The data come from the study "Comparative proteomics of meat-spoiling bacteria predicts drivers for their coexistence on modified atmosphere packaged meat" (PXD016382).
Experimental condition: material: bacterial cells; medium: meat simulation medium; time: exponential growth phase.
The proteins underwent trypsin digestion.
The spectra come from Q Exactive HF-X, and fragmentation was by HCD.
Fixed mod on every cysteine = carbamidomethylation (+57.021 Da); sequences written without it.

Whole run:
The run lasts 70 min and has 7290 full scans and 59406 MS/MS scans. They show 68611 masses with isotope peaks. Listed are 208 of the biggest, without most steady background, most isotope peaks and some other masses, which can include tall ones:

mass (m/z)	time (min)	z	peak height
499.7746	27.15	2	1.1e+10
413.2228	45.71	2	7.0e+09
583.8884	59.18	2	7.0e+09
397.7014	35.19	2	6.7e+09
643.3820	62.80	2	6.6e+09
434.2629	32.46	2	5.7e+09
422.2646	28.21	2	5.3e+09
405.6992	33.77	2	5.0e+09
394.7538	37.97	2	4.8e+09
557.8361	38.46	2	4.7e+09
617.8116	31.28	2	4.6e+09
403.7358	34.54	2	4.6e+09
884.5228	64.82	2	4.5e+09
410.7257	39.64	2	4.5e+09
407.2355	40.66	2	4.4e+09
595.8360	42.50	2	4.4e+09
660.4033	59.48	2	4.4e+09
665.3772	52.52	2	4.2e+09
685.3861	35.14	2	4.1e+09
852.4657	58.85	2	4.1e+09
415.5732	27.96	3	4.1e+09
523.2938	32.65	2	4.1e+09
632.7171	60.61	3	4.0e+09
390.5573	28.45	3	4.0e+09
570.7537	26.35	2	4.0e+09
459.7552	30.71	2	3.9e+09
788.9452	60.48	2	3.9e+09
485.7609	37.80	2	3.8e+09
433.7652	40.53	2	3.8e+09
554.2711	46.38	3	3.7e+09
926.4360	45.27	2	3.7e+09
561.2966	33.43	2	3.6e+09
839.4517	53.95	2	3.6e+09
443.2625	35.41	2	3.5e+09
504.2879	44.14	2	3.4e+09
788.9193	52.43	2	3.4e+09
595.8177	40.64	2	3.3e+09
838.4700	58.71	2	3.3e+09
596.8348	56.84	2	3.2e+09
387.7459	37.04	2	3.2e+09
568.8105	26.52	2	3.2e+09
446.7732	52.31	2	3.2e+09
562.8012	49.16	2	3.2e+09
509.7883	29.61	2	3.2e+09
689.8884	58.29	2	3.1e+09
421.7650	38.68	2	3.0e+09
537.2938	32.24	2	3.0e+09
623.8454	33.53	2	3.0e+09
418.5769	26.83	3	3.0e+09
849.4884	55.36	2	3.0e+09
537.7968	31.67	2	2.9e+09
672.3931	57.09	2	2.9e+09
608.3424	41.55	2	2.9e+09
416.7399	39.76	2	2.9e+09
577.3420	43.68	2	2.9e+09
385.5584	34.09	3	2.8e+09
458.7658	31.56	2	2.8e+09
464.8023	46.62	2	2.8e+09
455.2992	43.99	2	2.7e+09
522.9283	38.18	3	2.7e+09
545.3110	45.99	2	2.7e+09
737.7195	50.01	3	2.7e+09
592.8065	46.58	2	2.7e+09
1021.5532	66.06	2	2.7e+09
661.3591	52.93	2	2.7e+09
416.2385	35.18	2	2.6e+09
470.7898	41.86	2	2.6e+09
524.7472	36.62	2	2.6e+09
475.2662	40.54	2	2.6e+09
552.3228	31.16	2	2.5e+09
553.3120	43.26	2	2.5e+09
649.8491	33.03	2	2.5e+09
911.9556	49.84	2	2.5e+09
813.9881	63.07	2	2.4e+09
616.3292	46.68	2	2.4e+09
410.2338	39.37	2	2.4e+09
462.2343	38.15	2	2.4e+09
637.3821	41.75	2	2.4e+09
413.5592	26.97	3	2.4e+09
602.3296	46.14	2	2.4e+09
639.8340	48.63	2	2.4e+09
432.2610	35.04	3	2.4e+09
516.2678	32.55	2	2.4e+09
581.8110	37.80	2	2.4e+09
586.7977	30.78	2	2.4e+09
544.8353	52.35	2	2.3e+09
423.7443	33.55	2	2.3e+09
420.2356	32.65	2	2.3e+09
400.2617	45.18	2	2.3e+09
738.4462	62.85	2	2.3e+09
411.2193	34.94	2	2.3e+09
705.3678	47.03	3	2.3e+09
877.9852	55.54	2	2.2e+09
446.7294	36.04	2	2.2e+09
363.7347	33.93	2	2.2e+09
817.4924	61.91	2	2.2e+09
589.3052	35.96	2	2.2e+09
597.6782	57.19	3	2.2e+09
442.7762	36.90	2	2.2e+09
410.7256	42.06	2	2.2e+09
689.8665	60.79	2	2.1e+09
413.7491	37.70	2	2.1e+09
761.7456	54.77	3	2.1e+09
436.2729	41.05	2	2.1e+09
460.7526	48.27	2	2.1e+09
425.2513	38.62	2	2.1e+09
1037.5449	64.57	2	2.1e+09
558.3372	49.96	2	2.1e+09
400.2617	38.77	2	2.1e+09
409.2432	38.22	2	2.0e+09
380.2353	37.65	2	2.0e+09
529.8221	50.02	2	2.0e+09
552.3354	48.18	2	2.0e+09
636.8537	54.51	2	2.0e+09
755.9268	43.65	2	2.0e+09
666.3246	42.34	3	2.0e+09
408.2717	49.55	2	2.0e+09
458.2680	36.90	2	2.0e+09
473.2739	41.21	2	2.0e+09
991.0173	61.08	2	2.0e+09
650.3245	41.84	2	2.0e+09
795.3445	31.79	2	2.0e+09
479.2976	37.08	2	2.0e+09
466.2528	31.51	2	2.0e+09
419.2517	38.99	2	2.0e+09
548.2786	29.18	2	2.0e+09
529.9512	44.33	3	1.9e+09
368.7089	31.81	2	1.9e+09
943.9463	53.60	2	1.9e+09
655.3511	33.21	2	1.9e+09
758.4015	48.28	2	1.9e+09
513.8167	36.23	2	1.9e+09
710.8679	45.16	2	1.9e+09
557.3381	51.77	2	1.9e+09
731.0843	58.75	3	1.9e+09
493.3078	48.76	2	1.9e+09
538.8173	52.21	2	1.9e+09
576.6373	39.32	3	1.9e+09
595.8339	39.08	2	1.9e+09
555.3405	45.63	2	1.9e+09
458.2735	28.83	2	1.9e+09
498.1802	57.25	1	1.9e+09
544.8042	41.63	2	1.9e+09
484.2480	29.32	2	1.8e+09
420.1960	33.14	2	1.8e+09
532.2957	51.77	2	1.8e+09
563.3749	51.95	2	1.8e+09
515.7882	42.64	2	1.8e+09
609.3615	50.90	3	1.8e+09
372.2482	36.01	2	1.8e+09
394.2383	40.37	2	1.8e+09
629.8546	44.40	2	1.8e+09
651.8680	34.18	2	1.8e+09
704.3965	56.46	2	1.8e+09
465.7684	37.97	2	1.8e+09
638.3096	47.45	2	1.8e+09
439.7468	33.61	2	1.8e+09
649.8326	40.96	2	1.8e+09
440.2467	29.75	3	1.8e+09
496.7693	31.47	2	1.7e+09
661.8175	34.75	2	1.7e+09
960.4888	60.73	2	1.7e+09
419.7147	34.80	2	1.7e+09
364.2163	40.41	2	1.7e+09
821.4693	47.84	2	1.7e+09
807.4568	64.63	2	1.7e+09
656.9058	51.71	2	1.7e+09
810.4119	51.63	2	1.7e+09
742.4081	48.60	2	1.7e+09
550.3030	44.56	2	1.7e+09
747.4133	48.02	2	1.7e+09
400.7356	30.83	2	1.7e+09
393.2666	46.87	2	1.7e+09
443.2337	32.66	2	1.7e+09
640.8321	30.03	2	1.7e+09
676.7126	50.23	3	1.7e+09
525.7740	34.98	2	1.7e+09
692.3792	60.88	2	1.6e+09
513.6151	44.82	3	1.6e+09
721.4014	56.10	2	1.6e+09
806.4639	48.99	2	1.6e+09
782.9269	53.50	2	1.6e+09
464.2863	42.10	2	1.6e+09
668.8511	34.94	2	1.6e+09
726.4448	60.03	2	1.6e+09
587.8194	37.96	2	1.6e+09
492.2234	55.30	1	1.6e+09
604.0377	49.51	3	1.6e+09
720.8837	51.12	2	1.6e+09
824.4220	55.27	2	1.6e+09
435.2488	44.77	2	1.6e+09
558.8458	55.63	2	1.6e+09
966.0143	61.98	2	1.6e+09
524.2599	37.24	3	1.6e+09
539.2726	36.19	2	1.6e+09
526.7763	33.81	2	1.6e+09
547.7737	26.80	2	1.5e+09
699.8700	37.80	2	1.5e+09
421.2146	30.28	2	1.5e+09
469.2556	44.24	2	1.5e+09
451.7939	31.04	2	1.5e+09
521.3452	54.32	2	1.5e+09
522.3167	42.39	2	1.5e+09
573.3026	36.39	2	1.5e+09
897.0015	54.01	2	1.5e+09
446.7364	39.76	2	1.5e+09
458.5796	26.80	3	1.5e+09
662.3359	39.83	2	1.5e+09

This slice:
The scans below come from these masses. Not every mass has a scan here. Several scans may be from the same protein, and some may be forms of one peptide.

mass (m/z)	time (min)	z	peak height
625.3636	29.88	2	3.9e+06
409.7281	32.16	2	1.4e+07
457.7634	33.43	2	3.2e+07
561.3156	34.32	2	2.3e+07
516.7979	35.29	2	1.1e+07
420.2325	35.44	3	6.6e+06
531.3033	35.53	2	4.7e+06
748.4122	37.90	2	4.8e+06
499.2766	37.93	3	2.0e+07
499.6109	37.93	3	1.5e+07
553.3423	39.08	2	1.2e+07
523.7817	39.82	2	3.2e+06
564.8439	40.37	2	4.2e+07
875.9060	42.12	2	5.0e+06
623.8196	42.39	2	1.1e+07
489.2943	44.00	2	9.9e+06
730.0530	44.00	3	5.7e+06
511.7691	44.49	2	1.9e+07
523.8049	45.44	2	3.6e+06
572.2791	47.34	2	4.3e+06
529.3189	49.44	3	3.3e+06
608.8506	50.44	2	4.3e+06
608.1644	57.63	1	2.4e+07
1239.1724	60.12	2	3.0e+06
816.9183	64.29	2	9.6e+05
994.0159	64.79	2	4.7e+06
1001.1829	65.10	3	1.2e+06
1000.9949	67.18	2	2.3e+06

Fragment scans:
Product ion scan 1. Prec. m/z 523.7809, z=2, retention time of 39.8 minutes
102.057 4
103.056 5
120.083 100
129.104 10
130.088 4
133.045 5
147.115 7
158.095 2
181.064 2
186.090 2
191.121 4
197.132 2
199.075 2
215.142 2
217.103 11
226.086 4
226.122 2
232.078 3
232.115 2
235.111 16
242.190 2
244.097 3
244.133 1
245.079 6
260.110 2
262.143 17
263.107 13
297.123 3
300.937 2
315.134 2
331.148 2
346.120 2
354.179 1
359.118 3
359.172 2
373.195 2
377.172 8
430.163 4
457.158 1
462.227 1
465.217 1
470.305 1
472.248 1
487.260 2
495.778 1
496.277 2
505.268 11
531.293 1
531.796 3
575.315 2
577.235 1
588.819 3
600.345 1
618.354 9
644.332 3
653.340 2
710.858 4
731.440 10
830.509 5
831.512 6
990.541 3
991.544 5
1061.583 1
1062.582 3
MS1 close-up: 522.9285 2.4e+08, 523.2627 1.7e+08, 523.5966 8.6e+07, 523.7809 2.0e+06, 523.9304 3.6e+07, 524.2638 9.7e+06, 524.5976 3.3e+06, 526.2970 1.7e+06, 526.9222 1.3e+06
Interpreted peaks: 147.115 y1; 262.143 y2; 462.227 y4; 130.088 y1-17; 244.133 y2-18; 102.057 a1; 215.142 a2
Putative peptide: ELEVIEADK via the M+1 peak
How sure: very weak, 25%
Alternatives: n/a
From: DUF2479 domain-containing protein (CNY62_01450, A0A1D2KT36), if the peptide is right

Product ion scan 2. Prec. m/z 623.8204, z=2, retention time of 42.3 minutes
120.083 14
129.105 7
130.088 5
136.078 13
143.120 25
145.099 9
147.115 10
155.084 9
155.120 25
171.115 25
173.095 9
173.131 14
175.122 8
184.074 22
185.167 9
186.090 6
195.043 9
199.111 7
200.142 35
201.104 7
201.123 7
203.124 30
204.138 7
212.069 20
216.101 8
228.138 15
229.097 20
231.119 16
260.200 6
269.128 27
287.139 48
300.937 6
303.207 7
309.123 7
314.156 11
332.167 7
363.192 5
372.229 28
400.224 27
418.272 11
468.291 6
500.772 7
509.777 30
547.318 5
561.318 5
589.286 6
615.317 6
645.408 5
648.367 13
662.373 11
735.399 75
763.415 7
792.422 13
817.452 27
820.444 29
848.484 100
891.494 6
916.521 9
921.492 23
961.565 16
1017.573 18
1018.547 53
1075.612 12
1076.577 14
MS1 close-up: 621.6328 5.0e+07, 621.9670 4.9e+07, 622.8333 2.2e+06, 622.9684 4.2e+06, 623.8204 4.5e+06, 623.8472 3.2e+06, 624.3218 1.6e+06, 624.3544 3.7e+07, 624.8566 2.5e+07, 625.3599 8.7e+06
Interpreted peaks: 175.122 y1; 561.318 y4; 662.373 y5; 763.415 y6; 820.444 y7; 921.492 y8; 1018.547 y9; 509.777 y9^2; 229.097 b2; 500.772 y9-18^2; 212.069 b2-17; 309.123 b3-17; 201.104 a2
Putative peptide: NNPTGTTSWLR
How sure: very strong, 99%
Alternatives: n/a
From: DUF2479 domain-containing protein (CNY62_01450, A0A1D2KT36)
Probable co-eluting peptide: ATNIISTESALK, charge 2, m/z 624.35; its peaks: 147.115 y1; 173.095 b2; 260.200 y2; 287.139 b3; 400.224 b4; 418.272 y4; 547.318 y5; 648.367 y6; 735.399 y7; 848.484 y8; 961.565 y9; 1075.612 y10

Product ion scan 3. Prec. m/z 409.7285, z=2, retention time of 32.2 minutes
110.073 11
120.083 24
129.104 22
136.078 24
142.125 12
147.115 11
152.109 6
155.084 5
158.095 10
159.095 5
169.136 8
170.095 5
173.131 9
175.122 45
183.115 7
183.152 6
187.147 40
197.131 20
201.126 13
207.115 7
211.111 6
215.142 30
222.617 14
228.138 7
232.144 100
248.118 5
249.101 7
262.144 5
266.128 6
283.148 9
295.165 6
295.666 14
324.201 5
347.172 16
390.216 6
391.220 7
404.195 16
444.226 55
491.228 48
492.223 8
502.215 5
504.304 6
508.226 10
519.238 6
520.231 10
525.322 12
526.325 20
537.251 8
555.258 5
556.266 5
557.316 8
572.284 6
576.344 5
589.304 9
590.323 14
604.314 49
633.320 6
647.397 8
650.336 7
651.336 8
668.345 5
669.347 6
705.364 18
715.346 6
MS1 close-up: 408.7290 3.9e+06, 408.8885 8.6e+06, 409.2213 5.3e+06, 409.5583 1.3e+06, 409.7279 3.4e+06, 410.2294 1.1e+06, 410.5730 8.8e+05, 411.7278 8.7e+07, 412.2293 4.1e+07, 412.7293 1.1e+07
Interpreted peaks: 175.122 y1; 232.144 y2; 347.172 y3; 404.195 y4; 491.228 y5; 604.314 y6; 705.364 y7; 215.142 b2; 158.095 y1-17; 197.131 b2-18; 187.147 a2; 173.131 int(LS-28); 183.115 int(LS-18); 201.126 int(LS)
Putative peptide: LTLSGN(+0.98)GR
How sure: very strong, 99%
Alternatives: n/a
From: DUF2479 domain-containing protein (CNY62_01450, A0A1D2KT36)

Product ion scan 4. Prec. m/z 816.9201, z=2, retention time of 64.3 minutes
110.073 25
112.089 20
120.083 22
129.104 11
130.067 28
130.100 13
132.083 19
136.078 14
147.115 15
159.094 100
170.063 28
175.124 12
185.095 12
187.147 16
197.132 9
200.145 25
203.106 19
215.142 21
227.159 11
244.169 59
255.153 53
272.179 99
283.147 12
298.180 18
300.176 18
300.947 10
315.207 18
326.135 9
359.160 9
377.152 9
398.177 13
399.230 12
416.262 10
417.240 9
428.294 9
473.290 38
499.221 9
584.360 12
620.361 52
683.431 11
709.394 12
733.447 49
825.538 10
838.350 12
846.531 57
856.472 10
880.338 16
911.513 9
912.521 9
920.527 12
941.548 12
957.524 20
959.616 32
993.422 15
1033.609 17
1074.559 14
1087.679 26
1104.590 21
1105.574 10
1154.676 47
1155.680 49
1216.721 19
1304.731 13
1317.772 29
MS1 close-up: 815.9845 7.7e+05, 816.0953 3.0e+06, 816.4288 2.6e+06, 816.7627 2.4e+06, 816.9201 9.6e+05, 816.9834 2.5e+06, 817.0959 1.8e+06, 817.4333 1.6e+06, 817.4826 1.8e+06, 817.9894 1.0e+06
Interpreted peaks: -
Putative peptide: not identified

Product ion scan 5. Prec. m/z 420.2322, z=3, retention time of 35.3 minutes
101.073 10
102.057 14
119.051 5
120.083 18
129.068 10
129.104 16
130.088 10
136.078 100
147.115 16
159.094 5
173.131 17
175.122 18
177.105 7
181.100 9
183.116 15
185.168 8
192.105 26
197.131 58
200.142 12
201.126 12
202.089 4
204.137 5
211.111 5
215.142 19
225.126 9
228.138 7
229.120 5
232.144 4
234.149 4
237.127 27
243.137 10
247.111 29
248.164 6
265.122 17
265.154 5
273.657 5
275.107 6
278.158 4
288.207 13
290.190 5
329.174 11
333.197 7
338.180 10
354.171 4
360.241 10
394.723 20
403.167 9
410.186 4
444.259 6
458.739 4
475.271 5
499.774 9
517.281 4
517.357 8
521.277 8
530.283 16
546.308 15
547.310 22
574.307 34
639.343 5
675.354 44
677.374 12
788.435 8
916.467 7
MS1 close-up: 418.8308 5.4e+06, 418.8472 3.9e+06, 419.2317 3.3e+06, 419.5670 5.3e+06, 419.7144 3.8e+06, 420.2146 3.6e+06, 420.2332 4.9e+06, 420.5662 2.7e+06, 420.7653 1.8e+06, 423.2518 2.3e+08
Interpreted peaks: 175.122 y1; 232.144 y2; 360.241 y3; 475.271 y4; 546.308 y5; 273.657 y5^2; 675.354 y6; 338.180 y6^2; 788.435 y7; 394.723 y7^2; 444.259 y8^2; 243.137 b2; 329.174 y6-18^2; 499.774 y9-18^2; 225.126 b2-18; 354.171 b3-18; 102.057 a1; 215.142 a2
Putative peptide: ELEVIEADKGR
How sure: very strong, 99%
Alternatives: n/a
From: DUF2479 domain-containing protein (CNY62_01450, A0A1D2KT36)

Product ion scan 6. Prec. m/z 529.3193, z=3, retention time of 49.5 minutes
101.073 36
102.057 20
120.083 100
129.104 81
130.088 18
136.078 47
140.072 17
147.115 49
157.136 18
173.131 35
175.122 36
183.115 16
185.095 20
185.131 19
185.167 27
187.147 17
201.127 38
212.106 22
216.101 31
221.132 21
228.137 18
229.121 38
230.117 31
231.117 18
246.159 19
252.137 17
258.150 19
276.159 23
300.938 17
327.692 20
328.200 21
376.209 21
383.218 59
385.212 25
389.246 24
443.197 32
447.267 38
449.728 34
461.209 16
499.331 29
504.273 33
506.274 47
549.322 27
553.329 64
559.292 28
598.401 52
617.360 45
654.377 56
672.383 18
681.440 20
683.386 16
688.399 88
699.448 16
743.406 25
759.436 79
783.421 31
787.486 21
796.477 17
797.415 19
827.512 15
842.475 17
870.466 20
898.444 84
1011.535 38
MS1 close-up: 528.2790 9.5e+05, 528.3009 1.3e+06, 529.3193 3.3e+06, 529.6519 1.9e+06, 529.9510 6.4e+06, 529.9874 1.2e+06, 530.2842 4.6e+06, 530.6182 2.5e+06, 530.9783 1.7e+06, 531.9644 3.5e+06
Interpreted peaks: 147.115 y1; 276.159 y2; 389.246 y3; 504.273 y4; 617.360 y5; 688.399 y6; 759.436 y7; 499.331 b5; 598.401 b6; 699.448 b7; 827.512 b8; 129.104 y1-18; 130.088 y1-17; 258.150 y2-18; 870.466 y8-17; 681.440 b7-18; 101.073 Q immonium; 102.057 E immonium
Putative peptide: KIGISVTQAALDIEK
How sure: very strong, 99%
Alternatives: n/a
From: DUF2479 domain-containing protein (CNY62_01450, A0A1D2KT36)

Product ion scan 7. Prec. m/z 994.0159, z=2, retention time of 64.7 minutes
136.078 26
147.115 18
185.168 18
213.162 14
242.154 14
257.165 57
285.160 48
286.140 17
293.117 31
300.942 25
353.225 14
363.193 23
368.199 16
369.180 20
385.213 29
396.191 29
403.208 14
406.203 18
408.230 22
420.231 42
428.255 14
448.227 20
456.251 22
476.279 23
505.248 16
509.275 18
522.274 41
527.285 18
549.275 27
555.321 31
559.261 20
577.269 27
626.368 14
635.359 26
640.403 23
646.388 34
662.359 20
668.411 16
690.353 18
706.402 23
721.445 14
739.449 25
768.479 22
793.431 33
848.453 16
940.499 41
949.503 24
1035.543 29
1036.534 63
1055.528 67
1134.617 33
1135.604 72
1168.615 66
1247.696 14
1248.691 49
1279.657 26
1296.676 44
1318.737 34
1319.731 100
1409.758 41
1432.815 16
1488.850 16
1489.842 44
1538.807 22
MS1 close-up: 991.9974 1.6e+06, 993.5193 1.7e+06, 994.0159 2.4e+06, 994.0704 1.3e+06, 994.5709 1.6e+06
Interpreted peaks: 147.115 y1; 408.230 y3; 522.274 y4; 635.359 y5; 706.402 y6; 793.431 y7; 940.499 y8; 1055.528 y9; 1168.615 y10; 1296.676 y11; 1409.758 y12; 1538.807 y13; 285.160 b4; 448.227 b5; 577.269 b6; 690.353 b7; 505.248 y4-17; 1279.657 y11-17; 559.261 b6-18; 257.165 a4; 420.231 a5; 549.275 a6; 662.359 a7; 406.203 int(LYE); 136.078 Y immonium
Putative peptide: GGGLYELQLDFSALNNFK via the M+1 peak
How sure: very strong, 99%
Alternatives: n/a
From: DUF2479 domain-containing protein (CNY62_01450, A0A1D2KT36)

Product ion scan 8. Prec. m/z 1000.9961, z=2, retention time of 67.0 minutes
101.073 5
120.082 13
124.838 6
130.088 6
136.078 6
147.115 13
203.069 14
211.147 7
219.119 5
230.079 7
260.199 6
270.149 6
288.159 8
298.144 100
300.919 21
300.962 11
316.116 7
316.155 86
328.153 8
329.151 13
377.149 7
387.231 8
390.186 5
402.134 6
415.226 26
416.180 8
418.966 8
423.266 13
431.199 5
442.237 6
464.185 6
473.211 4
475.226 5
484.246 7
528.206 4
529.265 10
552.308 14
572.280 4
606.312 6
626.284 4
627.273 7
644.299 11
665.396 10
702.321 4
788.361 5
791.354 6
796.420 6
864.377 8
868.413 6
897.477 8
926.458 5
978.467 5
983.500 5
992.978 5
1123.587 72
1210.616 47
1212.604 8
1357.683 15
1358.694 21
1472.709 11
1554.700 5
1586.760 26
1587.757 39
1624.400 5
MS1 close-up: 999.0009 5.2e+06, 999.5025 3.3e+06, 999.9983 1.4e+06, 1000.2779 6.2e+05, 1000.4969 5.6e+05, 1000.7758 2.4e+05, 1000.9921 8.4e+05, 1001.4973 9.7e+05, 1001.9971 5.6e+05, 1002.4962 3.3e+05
Interpreted peaks: 147.115 y1; 260.199 y2; 423.266 y3; 552.308 y4; 665.396 y5; 897.477 y7; 1123.587 y9; 1210.616 y10; 1357.683 y11; 1472.709 y12; 1586.760 y13; 203.069 b2; 316.155 b3; 415.226 b4; 529.265 b5; 644.299 b6; 791.354 b7; 130.088 y1-17; 298.144 b3-18; 626.284 b6-18; 627.273 b6-17; 288.159 a3; 387.231 a4; 230.079 int(ND); 328.153 int(PET); 329.151 int(VND); 377.149 int(NDF); 442.237 int(LVND); 464.185 int(NDFS); 475.226 int(ETML); 572.280 int(PETML); 120.082 F immonium; 136.078 Y immonium; 1358.694 y11 iso1; 1587.757 y13 iso1
Putative peptide: DSLVNDFSPETMLEYIK
How sure: very strong, 99%
Alternatives: n/a
From: DUF2479 domain-containing protein (CNY62_01450, A0A1D2KT36)

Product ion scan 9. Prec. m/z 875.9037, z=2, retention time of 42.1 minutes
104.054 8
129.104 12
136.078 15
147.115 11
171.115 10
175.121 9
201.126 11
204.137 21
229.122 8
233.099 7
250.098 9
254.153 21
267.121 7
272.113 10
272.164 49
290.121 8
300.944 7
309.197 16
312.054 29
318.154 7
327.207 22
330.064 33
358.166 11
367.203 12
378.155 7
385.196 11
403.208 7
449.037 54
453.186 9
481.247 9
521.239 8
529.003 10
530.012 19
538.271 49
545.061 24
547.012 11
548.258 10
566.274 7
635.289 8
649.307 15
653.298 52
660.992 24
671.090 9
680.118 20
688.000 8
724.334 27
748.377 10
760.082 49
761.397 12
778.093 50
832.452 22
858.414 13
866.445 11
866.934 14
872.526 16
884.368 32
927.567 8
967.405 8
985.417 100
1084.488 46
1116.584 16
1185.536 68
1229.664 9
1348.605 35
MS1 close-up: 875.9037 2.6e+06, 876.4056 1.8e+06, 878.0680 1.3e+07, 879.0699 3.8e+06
Interpreted peaks: 147.115 y1; 204.137 y2; 367.203 y3; 481.247 y4; 538.271 y5; 653.298 y6; 724.334 y7; 884.368 y8; 985.417 y9; 1084.488 y10; 1185.536 y11; 1348.605 y12; 171.115 b2; 272.164 b3; 403.208 b4; 566.274 b5; 129.104 y1-18; 521.239 y5-17; 967.405 y9-18; 254.153 b3-18; 385.196 b4-18; 548.258 b5-18; 649.307 b6-18; 748.377 b7-18; 201.126 int(TV); 233.099 int(TM); 272.113 int(GTM-18); 290.121 int(GTM); 453.186 int(GTMY); 104.054 M immonium; 136.078 Y immonium
Putative peptide: LGTMYTVTCAN(+0.98)GNYGK
How sure: very strong, 99%
Alternatives: n/a
From: DUF2479 domain-containing protein (CNY62_01450, A0A1D2KT36)

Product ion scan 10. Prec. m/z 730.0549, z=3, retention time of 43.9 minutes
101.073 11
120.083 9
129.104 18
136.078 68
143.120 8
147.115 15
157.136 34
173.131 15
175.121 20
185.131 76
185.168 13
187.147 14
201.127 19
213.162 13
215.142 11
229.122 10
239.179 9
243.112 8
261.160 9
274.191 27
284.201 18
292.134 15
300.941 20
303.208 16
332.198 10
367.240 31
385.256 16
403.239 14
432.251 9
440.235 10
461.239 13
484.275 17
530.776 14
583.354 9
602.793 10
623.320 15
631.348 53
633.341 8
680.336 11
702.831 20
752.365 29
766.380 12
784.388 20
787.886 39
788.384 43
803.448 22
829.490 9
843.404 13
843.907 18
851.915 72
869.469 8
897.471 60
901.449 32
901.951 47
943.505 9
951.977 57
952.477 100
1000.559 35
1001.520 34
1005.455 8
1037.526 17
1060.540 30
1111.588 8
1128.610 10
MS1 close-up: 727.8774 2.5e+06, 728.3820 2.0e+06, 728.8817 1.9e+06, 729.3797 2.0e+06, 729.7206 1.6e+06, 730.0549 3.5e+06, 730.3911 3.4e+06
Interpreted peaks: 147.115 y1; 261.160 y2; 332.198 y3; 461.239 y4; 631.348 y6; 829.490 y8; 1000.559 y10; 1128.610 y11; 784.388 b7; 897.471 b8; 1060.540 b9; 530.776 b9^2; 623.320 b11^2; 680.336 b12^2; 129.104 y1-18; 1111.588 y11-17; 766.380 b7-18; 440.235 b8-18^2; 101.073 Q immonium; 136.078 Y immonium
Putative peptide: RPVCSPSLYQGNVVGLEANK
How sure: very strong, 99%
Alternatives: n/a
From: histidine kinase (CNY62_00215, A0A1D2KUX5)

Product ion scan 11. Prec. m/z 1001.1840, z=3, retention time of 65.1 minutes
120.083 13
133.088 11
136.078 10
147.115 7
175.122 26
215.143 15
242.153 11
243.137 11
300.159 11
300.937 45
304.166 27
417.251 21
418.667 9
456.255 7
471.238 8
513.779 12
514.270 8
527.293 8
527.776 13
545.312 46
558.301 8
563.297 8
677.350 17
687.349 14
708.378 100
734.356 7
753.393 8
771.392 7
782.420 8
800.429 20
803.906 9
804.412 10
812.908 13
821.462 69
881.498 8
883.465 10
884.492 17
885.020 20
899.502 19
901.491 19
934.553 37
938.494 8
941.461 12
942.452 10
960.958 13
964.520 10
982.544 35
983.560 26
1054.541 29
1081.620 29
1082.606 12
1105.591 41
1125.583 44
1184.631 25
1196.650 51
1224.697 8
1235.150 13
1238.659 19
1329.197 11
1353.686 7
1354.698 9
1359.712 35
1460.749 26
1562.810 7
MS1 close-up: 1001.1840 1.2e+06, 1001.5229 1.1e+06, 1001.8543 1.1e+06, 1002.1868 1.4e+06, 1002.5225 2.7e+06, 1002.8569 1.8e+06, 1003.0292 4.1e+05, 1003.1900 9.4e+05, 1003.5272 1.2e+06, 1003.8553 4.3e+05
Interpreted peaks: 175.122 y1; 304.166 y2; 417.251 y3; 545.312 y4; 708.378 y5; 821.462 y6; 934.553 y7; 1081.620 y8; 1196.650 y9; 1359.712 y10; 1460.749 y11; 242.153 b2; 941.461 b8; 471.238 b8^2; 1054.541 b9; 527.776 b9^2; 1125.583 b10; 563.297 b10^2; 1238.659 b11; 1353.686 b12; 677.350 b12^2; 771.392 b14^2; 960.958 b17^2; 527.293 y4-18; 812.908 b15-18^2; 215.143 int(LE-28); 243.137 int(LE); 300.159 int(ALD); 120.083 F immonium; 136.078 Y immonium; 1354.698 b12 iso1
Putative peptide: IQGLHYDNLALDSTTYDFLLYQLER
How sure: very strong, 99%
Alternatives: n/a
From: histidine kinase (CNY62_00215, A0A1D2KUX5)

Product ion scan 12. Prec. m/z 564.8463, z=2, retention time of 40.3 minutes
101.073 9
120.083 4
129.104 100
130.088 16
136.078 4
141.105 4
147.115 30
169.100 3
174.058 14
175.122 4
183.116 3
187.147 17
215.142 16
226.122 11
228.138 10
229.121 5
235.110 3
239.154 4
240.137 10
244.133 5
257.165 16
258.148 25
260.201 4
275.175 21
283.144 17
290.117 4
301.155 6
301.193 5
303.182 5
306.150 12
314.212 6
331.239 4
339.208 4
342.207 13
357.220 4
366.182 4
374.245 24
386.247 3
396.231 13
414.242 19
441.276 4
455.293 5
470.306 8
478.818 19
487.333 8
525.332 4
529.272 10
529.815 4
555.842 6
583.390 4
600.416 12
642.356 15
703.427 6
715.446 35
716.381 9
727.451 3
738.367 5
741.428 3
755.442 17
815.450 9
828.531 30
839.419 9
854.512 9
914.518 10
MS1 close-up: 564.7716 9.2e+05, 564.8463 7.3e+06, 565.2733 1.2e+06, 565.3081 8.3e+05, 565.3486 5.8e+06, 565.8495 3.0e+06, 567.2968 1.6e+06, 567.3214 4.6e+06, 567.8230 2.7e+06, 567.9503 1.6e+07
Interpreted peaks: 147.115 y1; 275.175 y2; 374.245 y3; 487.333 y4; 600.416 y5; 715.446 y6; 828.531 y7; 478.818 y8^2; 301.155 b3; 414.242 b4; 529.272 b5; 642.356 b6; 755.442 b7; 854.512 b8; 129.104 y1-18; 130.088 y1-17; 257.165 y2-18; 258.148 y2-17; 357.220 y3-17; 470.306 y4-17; 583.390 y5-17; 283.144 b3-18; 396.231 b4-18; 386.247 a4; 727.451 a7; 555.842 prec-18^2; 228.138 int(VQ); 229.121 int(LD); 244.133 int(DK); 342.207 int(LDL); 441.276 int(DLIV); 455.293 int(LDLI); 101.073 Q immonium
Putative peptide: GDKLDLIVQK
How sure: strong, 90%
Alternatives: n/a
From: Ribosomal RNA small subunit methyltransferase E (rsmE, A0A1D2LUY4)

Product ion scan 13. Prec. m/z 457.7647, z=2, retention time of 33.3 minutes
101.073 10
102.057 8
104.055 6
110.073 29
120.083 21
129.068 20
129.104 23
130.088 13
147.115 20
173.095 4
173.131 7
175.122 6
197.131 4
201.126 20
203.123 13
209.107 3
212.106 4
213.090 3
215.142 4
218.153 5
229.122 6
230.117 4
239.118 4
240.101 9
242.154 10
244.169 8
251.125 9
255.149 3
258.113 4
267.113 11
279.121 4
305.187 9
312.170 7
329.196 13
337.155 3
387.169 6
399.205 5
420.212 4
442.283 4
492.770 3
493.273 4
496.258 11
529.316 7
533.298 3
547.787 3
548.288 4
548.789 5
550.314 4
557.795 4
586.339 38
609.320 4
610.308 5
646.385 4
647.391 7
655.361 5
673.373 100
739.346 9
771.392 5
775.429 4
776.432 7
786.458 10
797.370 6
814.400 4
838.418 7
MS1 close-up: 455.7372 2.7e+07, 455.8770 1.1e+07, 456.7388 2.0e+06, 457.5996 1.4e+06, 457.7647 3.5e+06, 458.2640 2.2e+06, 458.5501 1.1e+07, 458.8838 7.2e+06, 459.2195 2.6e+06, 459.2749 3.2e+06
Interpreted peaks: 175.122 y1; 329.196 y3; 442.283 y4; 529.316 y5; 586.339 y6; 673.373 y7; 786.458 y8; 129.068 b2; 242.154 b3; 255.149 y2-17; 312.170 y3-17; 655.361 y7-18; 101.073 a2
Putative peptide: GAISGSLGPR
How sure: very strong, 99%
Alternatives: n/a
From: Ribosomal RNA small subunit methyltransferase E (rsmE, A0A1D2LUY4)

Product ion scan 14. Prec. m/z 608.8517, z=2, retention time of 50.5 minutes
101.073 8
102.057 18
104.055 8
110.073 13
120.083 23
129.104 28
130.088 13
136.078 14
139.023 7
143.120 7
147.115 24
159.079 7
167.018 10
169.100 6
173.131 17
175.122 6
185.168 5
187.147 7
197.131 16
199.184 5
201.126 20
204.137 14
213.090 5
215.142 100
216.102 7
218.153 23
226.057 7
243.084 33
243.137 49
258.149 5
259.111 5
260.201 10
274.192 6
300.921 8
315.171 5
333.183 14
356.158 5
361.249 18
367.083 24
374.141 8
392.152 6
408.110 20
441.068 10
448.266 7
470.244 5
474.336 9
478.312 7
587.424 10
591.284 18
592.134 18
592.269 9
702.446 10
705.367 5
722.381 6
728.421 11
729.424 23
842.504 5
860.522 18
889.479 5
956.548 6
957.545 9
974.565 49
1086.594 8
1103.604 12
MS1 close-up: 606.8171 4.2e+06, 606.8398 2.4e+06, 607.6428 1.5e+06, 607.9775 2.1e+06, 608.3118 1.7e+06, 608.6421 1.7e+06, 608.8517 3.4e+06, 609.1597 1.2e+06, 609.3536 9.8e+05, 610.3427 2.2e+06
Interpreted peaks: 147.115 y1; 260.201 y2; 361.249 y3; 474.336 y4; 587.424 y5; 702.446 y6; 860.522 y8; 974.565 y9; 1103.604 y10; 243.137 b2; 129.104 y1-18; 130.088 y1-17; 842.504 y8-18; 956.548 y9-18; 957.545 y9-17; 215.142 a2; 102.057 E immonium
Putative peptide: LENGTDLLTLK
How sure: very strong, 99%
Alternatives: n/a
From: DUF2479 domain-containing protein (CNY62_01450, A0A1D2KT36)

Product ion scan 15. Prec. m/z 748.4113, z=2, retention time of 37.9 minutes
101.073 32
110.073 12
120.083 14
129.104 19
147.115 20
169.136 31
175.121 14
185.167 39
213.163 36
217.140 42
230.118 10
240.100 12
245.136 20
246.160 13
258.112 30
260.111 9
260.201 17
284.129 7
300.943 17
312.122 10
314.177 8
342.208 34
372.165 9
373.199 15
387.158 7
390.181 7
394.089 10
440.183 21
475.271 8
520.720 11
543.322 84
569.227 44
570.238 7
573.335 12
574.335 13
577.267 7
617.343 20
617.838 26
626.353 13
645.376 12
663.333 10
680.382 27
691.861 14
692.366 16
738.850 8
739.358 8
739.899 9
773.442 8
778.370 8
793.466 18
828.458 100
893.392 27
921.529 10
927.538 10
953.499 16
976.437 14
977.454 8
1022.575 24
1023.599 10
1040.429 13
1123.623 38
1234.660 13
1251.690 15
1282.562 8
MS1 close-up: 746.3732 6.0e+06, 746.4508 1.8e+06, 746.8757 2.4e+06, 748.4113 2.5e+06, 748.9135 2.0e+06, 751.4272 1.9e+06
Interpreted peaks: 147.115 y1; 260.201 y2; 543.322 y5; 680.382 y6; 793.466 y7; 921.529 y8; 1022.575 y9; 1123.623 y10; 1251.690 y11; 626.353 y11^2; 691.861 y12^2; 245.136 b2; 373.199 b3; 953.499 b8; 129.104 y1-18; 1234.660 y11-17; 617.343 y11-18^2; 617.838 y11-17^2; 217.140 a2; 739.899 prec-17^2; 284.129 int(PGE); 101.073 Q immonium; 110.073 H immonium; 692.366 y12^2 iso1
Putative peptide: LMQTTQLHPGELK
How sure: very strong, 99%
Alternatives: n/a
From: Pyrroline-5-carboxylate reductase (proC, A0A1D2LJ51)

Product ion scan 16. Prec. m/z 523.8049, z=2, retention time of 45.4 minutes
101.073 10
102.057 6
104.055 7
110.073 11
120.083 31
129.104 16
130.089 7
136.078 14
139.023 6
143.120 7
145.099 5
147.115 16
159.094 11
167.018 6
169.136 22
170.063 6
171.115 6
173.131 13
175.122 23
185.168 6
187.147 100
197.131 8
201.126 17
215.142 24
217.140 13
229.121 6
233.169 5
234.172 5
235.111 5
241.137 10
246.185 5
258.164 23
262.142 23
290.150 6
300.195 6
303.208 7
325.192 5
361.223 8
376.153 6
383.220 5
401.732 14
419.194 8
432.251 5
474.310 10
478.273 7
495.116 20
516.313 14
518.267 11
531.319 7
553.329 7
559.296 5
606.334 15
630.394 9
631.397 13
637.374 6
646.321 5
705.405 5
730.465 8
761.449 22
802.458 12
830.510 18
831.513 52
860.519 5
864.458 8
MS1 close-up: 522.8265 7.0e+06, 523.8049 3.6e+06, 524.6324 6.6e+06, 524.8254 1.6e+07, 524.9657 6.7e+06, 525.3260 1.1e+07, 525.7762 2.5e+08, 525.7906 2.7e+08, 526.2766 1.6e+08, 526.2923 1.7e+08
Interpreted peaks: 147.115 y1; 246.185 y2; 761.449 y7; 860.519 y8; 130.089 y1-17; 258.164 a2; 159.094 W immonium
Putative peptide: WVTVVSEVK
How sure: strong, 90%
Alternatives: n/a
From: DUF2479 domain-containing protein (CNY62_01450, A0A1D2KT36)

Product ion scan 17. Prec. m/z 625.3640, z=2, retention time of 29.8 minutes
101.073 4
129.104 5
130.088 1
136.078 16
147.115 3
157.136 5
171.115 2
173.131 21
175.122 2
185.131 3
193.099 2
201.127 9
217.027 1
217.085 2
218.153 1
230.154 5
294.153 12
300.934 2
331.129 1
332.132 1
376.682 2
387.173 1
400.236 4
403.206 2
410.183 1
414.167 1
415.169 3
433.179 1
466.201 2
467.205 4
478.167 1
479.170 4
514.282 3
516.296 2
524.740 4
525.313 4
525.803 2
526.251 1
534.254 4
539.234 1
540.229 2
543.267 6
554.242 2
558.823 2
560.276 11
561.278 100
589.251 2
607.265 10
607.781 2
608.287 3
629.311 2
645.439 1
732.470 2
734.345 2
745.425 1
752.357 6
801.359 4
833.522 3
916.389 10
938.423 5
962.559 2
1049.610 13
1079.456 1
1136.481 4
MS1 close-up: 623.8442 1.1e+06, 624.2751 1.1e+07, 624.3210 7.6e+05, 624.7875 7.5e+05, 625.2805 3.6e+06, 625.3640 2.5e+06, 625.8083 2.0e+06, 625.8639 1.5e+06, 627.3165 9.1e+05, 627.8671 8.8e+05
Interpreted peaks: 147.115 y1; 645.439 y6; 732.470 y7; 833.522 y8; 962.559 y9; 201.127 b2; 129.104 y1-18; 130.088 y1-17; 516.296 y10-18^2; 173.131 a2
Putative peptide: TVSETSASVLKK
How sure: strong, 90%
Alternatives: n/a
From: DUF2479 domain-containing protein (CNY62_01450, A0A1D2KT36)
Probable co-eluting peptide: LGYDGDDNPQR, charge 2, m/z 625.28; its peaks: 171.115 b2; 175.122 y1; 400.236 y3; 514.282 y4; 629.311 y5; 801.359 y7; 916.389 y8; 1079.456 y9; 1136.481 y10

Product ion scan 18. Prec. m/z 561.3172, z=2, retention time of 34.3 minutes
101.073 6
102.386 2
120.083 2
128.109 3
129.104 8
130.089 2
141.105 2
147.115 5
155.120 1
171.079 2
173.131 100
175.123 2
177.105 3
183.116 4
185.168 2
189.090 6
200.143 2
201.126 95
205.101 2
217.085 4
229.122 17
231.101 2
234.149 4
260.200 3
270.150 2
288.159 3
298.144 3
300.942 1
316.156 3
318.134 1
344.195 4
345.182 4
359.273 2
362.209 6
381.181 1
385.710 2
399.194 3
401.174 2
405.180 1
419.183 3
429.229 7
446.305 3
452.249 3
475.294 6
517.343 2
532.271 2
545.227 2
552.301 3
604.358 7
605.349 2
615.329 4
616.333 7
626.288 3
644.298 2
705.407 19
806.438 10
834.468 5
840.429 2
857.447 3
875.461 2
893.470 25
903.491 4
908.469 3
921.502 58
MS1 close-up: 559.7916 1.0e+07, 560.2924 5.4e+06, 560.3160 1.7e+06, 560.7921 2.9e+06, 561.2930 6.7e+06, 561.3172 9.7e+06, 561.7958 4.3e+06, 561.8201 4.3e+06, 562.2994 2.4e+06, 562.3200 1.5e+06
Against scan 17, this peptide measures about 128.09 Da lighter. Shared peaks include scan 17's b2 and y1. Shifted by that mass: scan 17's y6 to 517.343 (y5 here), y9 to 834.468 (y8 here).
Interpreted peaks: 147.115 y1; 260.200 y2; 359.273 y3; 446.305 y4; 517.343 y5; 834.468 y8; 921.502 y9; 201.126 b2; 288.159 b3; 129.104 y1-18; 130.089 y1-17; 903.491 y9-18; 452.249 y9-18^2; 183.116 b2-18; 270.150 b3-18; 399.194 b4-18; 173.131 a2; 171.079 int(TS-18); 189.090 int(TS); 217.085 int(SE); 231.101 int(ET); 318.134 int(SET); 345.182 int(SASV)
Putative peptide: TVSETSASVLK
How sure: very strong, 99%
Alternatives: n/a
From: DUF2479 domain-containing protein (CNY62_01450, A0A1D2KT36)
Probable co-eluting peptide: DLSTTEIQSK, charge 2, m/z 561.29; its peaks: 229.122 b2; 234.149 y2; 316.156 b3; 362.209 y3; 475.294 y4; 806.438 y7; 893.470 y8

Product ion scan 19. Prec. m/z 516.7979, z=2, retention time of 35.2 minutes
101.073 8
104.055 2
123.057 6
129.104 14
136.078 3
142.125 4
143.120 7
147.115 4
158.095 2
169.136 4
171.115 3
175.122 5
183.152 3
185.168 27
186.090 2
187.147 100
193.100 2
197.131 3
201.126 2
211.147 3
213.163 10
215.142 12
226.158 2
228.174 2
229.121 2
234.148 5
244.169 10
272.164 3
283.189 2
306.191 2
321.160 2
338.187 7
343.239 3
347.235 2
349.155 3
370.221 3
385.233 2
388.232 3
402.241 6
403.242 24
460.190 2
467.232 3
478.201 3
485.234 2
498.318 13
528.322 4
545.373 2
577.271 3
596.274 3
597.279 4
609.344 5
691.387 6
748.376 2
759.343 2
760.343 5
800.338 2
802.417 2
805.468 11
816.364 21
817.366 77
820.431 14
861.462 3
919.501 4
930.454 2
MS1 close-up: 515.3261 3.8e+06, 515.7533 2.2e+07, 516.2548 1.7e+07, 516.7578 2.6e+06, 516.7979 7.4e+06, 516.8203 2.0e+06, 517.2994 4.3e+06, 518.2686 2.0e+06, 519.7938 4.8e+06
Interpreted peaks: 147.115 y1; 244.169 y2; 343.239 y3; 528.322 y5; 691.387 y6; 820.431 y7; 919.501 y8; 213.163 b2; 129.104 y1-18; 226.158 y2-18; 802.417 y7-18; 185.168 a2; 101.073 Q immonium; 136.078 Y immonium
Putative peptide: IVEYGQVPK
How sure: very strong, 99%
Alternatives: n/a
From: DUF2479 domain-containing protein (CNY62_01450, A0A1D2KT36)
Probable co-eluting peptide: TIGYEEYR, charge 2, m/z 515.75; its peaks: 175.122 y1; 215.142 b2; 272.164 b3; 338.187 y2; 467.232 y3; 596.274 y4; 759.343 y5; 816.364 y6

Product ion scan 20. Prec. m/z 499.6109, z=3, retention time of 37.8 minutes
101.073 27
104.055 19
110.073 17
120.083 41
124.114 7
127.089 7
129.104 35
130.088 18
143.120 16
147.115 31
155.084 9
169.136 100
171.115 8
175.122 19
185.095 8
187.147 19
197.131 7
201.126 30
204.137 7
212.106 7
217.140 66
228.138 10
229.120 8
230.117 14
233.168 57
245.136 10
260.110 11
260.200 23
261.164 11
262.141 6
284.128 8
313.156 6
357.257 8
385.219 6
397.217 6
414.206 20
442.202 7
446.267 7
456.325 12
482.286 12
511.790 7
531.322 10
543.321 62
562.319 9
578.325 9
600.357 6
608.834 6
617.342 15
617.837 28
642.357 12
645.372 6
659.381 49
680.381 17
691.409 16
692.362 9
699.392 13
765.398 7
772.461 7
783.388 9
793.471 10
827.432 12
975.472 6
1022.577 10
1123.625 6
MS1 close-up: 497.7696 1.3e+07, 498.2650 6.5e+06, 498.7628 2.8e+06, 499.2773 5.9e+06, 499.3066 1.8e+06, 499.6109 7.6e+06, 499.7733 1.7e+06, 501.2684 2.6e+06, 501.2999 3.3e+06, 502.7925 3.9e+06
Interpreted peaks: 147.115 y1; 260.200 y2; 446.267 y4; 543.321 y5; 680.381 y6; 793.471 y7; 1022.577 y9; 511.790 y9^2; 1123.625 y10; 562.319 y10^2; 245.136 b2; 129.104 y1-18; 130.088 y1-17; 617.342 y11-18^2; 617.837 y11-17^2; 217.140 a2; 284.128 int(PGE); 101.073 Q immonium; 104.055 M immonium; 110.073 H immonium
Putative peptide: LMQTTQLHPGELK via the M+1 peak
How sure: very strong, 98%
Alternatives: n/a
From: Pyrroline-5-carboxylate reductase (proC, A0A1D2LJ51)

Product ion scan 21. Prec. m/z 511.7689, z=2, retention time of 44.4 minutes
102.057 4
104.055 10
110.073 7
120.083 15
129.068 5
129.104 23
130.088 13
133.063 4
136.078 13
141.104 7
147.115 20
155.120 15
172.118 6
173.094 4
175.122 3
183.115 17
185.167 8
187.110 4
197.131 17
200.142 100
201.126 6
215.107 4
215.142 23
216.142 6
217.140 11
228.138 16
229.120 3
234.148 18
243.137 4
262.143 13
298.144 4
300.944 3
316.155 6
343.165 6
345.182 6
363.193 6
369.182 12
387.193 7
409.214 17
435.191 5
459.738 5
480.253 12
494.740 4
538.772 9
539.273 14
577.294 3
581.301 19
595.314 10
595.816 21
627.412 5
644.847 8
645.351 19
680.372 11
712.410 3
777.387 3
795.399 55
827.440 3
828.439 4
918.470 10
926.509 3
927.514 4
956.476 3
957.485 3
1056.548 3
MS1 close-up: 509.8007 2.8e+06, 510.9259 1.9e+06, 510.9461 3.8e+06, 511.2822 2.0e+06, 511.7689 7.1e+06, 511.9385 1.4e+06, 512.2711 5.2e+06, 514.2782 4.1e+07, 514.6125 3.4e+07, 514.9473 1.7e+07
Interpreted peaks: 147.115 y1; 262.143 y2; 409.214 y3; 480.253 y4; 581.301 y5; 680.372 y6; 795.399 y7; 228.138 b2; 343.165 b3; 129.104 y1-18; 130.088 y1-17; 777.387 y7-18; 200.142 a2; 173.094 int(TA); 183.115 int(VT-18); 187.110 int(DV-28); 201.126 int(VT); 215.107 int(DV); 229.120 int(ID); 298.144 int(DVT-18); 316.155 int(DVT); 387.193 int(DVTA); 435.191 int(TAFD); 120.083 F immonium
Putative peptide: NIDVTAFDK
How sure: very strong, 99%
Alternatives: n/a
From: DUF2479 domain-containing protein (CNY62_01450, A0A1D2KT36)

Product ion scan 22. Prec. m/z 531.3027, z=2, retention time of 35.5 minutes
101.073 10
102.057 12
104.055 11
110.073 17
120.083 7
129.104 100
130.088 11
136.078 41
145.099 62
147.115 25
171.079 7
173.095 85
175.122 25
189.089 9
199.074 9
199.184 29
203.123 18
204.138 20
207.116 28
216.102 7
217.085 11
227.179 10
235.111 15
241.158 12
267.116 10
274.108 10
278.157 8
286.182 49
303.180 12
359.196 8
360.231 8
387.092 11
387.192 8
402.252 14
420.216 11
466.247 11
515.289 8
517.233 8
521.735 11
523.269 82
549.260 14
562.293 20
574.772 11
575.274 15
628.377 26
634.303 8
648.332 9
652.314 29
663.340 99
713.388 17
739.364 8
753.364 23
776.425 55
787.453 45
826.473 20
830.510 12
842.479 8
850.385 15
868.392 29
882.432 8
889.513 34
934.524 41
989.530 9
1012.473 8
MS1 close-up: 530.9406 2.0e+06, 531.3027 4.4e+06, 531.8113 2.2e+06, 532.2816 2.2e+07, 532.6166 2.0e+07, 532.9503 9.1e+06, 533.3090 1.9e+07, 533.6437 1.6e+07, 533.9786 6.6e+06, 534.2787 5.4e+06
Interpreted peaks: 147.115 y1; 360.231 y3; 562.293 y5; 663.340 y6; 776.425 y7; 889.513 y8; 173.095 b2; 286.182 b3; 129.104 y1-18; 130.088 y1-17; 145.099 a2
Putative peptide: TALITSDNVK
How sure: very strong, 99%
Alternatives: n/a
From: Phosphoribosylformylglycinamidine cyclo-ligase (purM, A0A1D2LE39)
Probable co-eluting peptide: LKSEGLVDTEGYQR, charge 3, m/z 532.28; its peaks: 175.122 y1; 303.180 y2; 466.247 y3; 515.289 b5; 523.269 y4; 628.377 b6; 652.314 y5; 753.364 y6; 842.479 b8; 868.392 y7

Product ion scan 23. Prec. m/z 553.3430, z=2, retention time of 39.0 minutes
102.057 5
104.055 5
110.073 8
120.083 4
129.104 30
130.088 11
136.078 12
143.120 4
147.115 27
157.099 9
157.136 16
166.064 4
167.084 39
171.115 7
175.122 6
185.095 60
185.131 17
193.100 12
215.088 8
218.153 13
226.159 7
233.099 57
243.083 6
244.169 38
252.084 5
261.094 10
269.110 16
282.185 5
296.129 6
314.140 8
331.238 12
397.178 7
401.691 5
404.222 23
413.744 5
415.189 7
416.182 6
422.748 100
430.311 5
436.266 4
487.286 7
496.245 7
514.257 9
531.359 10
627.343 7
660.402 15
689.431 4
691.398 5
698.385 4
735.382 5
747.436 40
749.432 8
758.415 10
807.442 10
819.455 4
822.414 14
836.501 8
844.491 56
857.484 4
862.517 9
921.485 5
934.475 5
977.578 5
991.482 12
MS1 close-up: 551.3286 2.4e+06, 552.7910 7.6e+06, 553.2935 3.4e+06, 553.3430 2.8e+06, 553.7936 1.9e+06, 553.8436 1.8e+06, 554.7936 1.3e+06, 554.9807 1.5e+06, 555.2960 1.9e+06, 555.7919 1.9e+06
Interpreted peaks: 147.115 y1; 244.169 y2; 977.578 y9; 749.432 b7; 862.517 b8; 129.104 y1-18; 130.088 y1-17; 226.159 y2-18; 282.185 b3-17; 136.078 Y immonium
Putative peptide: KGIVSYTIPK
How sure: strong, 90%
Alternatives: n/a
From: DUF2479 domain-containing protein (CNY62_01450, A0A1D2KT36)

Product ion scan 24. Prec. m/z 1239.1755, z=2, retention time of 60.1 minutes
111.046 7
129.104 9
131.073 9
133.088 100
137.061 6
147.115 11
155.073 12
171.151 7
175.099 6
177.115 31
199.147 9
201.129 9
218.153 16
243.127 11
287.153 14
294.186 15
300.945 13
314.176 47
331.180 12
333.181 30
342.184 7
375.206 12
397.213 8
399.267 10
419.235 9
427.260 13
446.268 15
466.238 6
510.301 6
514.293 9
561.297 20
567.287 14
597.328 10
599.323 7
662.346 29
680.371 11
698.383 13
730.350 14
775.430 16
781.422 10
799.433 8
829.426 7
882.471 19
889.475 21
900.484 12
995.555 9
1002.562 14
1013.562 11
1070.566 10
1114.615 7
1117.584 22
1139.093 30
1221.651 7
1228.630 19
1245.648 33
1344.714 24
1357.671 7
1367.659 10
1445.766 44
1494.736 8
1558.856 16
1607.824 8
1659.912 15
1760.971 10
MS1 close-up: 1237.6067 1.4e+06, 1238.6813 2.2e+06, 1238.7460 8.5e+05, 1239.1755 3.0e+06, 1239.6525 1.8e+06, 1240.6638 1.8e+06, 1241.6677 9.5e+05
Interpreted peaks: 147.115 y1; 218.153 y2; 333.181 y3; 446.268 y4; 561.297 y5; 662.346 y6; 775.430 y7; 889.475 y8; 1002.562 y9; 1117.584 y10; 1245.648 y11; 1344.714 y12; 1445.766 y13; 1558.856 y14; 1659.912 y15; 199.147 b2; 314.176 b3; 427.260 b4; 514.293 b5; 129.104 y1-18; 201.129 y2-17; 1228.630 y11-17; 597.328 b6-18; 698.383 b7-18; 799.433 b8-18; 900.484 b9-18; 1013.562 b10-18; 1114.615 b11-18; 171.151 a2; 399.267 a4
Putative peptide: VVDLSTTTTLTVQDLNLTDIDAK via the M+1 peak
How sure: very strong, 99%
Alternatives: n/a
From: DUF2479 domain-containing protein (CNY62_01450, A0A1D2KT36)

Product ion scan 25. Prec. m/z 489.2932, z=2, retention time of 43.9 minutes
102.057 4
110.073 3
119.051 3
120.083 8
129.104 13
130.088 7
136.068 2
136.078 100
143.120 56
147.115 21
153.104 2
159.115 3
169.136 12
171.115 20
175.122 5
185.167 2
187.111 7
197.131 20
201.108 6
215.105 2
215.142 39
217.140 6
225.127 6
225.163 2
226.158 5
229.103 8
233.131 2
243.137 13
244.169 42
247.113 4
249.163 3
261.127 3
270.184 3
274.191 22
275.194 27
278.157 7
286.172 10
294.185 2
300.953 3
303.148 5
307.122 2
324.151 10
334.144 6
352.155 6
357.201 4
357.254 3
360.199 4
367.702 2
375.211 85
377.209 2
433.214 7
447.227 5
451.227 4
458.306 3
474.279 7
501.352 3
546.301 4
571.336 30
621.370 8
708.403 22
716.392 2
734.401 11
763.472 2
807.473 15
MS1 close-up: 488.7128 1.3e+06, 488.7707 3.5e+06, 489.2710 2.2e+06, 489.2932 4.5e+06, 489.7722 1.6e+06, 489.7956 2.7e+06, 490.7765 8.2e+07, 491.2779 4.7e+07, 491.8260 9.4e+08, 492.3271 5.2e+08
Interpreted peaks: 147.115 y1; 244.169 y2; 357.254 y3; 458.306 y4; 621.370 y5; 708.403 y6; 807.473 y7; 171.115 b2; 270.184 b3; 129.104 y1-18; 130.088 y1-17; 226.158 y2-18; 153.104 b2-18; 143.120 a2; 159.115 int(VS-28); 187.111 int(VS); 197.131 int(TI-18); 215.142 int(TI); 334.144 int(SYT-18); 352.155 int(SYT); 451.227 int(VSYT); 136.078 Y immonium
Putative peptide: GIVSYTIPK
How sure: very strong, 99%
Alternatives: n/a
From: DUF2479 domain-containing protein (CNY62_01450, A0A1D2KT36)

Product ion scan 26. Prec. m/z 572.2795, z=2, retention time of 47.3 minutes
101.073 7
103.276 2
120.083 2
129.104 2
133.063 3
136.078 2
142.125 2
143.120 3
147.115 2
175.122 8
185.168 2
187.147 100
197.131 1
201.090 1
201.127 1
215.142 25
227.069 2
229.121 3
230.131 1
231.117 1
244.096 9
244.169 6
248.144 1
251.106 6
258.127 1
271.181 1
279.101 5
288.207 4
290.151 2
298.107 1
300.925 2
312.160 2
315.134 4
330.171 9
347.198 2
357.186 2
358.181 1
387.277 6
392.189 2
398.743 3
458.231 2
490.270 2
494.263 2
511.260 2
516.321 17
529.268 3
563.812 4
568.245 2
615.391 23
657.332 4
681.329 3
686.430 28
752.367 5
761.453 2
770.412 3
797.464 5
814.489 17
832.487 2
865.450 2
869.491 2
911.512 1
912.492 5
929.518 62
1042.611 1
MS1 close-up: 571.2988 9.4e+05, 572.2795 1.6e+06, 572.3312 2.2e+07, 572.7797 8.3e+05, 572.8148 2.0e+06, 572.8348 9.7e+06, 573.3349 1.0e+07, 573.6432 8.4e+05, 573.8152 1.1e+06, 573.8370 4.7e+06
Interpreted peaks: 175.122 y1; 290.151 y2; 568.245 y4; 681.329 y5; 752.367 y6; 865.450 y7; 279.101 b2; 392.189 b3; 251.106 a2; 136.078 Y immonium
Putative peptide: DYLAIYDDR
How sure: strong, 90%
Alternatives: n/a
From: DUF2479 domain-containing protein (CNY62_01450, A0A1D2KT36)
Probable co-eluting peptide: TLDQAVEVLR, charge 2, m/z 572.33; its peaks: 215.142 b2; 288.207 y2; 330.171 b3; 387.277 y3; 458.231 b4; 516.321 y4; 529.268 b5; 615.391 y5; 686.430 y6; 814.489 y7; 929.518 y8; 1042.611 y9

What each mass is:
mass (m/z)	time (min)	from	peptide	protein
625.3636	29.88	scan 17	TVSETSASVLKK	DUF2479 domain-containing protein (A0A1D2KT36)
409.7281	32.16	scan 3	LTLSGN(+0.98)GR	DUF2479 domain-containing protein (A0A1D2KT36)
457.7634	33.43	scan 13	GAISGSLGPR	rsmE
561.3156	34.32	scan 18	TVSETSASVLK	DUF2479 domain-containing protein (A0A1D2KT36)
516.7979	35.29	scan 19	IVEYGQVPK	DUF2479 domain-containing protein (A0A1D2KT36)
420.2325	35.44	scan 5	ELEVIEADKGR	DUF2479 domain-containing protein (A0A1D2KT36)
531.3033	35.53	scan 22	TALITSDNVK	purM
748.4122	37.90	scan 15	LMQTTQLHPGELK	proC
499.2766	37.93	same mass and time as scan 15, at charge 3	LMQTTQLHPGELK	proC
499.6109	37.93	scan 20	LMQTTQLHPGELK via the M+1 peak	proC
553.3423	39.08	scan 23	KGIVSYTIPK	DUF2479 domain-containing protein (A0A1D2KT36)
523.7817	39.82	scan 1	ELEVIEADK via the M+1 peak (only a guess)	DUF2479 domain-containing protein (A0A1D2KT36), if the peptide is right
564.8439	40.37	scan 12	GDKLDLIVQK	rsmE
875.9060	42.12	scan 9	LGTMYTVTCAN(+0.98)GNYGK	DUF2479 domain-containing protein (A0A1D2KT36)
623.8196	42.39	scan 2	NNPTGTTSWLR	DUF2479 domain-containing protein (A0A1D2KT36)
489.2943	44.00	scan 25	GIVSYTIPK	DUF2479 domain-containing protein (A0A1D2KT36)
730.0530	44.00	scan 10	RPVCSPSLYQGNVVGLEANK	histidine kinase (A0A1D2KUX5)
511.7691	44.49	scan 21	NIDVTAFDK	DUF2479 domain-containing protein (A0A1D2KT36)
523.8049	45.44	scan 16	WVTVVSEVK	DUF2479 domain-containing protein (A0A1D2KT36)
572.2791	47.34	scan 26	DYLAIYDDR	DUF2479 domain-containing protein (A0A1D2KT36)
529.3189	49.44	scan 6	KIGISVTQAALDIEK	DUF2479 domain-containing protein (A0A1D2KT36)
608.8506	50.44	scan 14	LENGTDLLTLK	DUF2479 domain-containing protein (A0A1D2KT36)
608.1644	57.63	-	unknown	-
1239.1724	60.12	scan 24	VVDLSTTTTLTVQDLNLTDIDAK via the M+1 peak	DUF2479 domain-containing protein (A0A1D2KT36)
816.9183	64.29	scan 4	unknown	-
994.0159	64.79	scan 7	GGGLYELQLDFSALNNFK via the M+1 peak	DUF2479 domain-containing protein (A0A1D2KT36)
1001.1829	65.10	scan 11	IQGLHYDNLALDSTTYDFLLYQLER	histidine kinase (A0A1D2KUX5)
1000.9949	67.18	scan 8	DSLVNDFSPETMLEYIK	DUF2479 domain-containing protein (A0A1D2KT36)

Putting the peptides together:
- Scans 2, 3, 5, 6, 7, 8, 9, 14, 16, 17, 18, 19, 21, 23, 24, 25 and 26: 17 peptides of DUF2479 domain-containing protein (CNY62_01450, A0A1D2KT36). These scans cover residues 71-89, 122-138, 178-192, 233-253, 293-303, 312-345, 364-374, 397-407, 412-419 and 496-536 of its 565 residues. Scan 1 may belong here too.
- Scans 10 and 11: 2 peptides of histidine kinase (CNY62_00215, A0A1D2KUX5). These scans cover residues 61-80 and 191-215 of its 464 residues.
- Scans 12 and 13: 2 peptides of Ribosomal RNA small subunit methyltransferase E (rsmE, A0A1D2LUY4). These scans cover residues 87-96 and 218-227 of its 248 residues.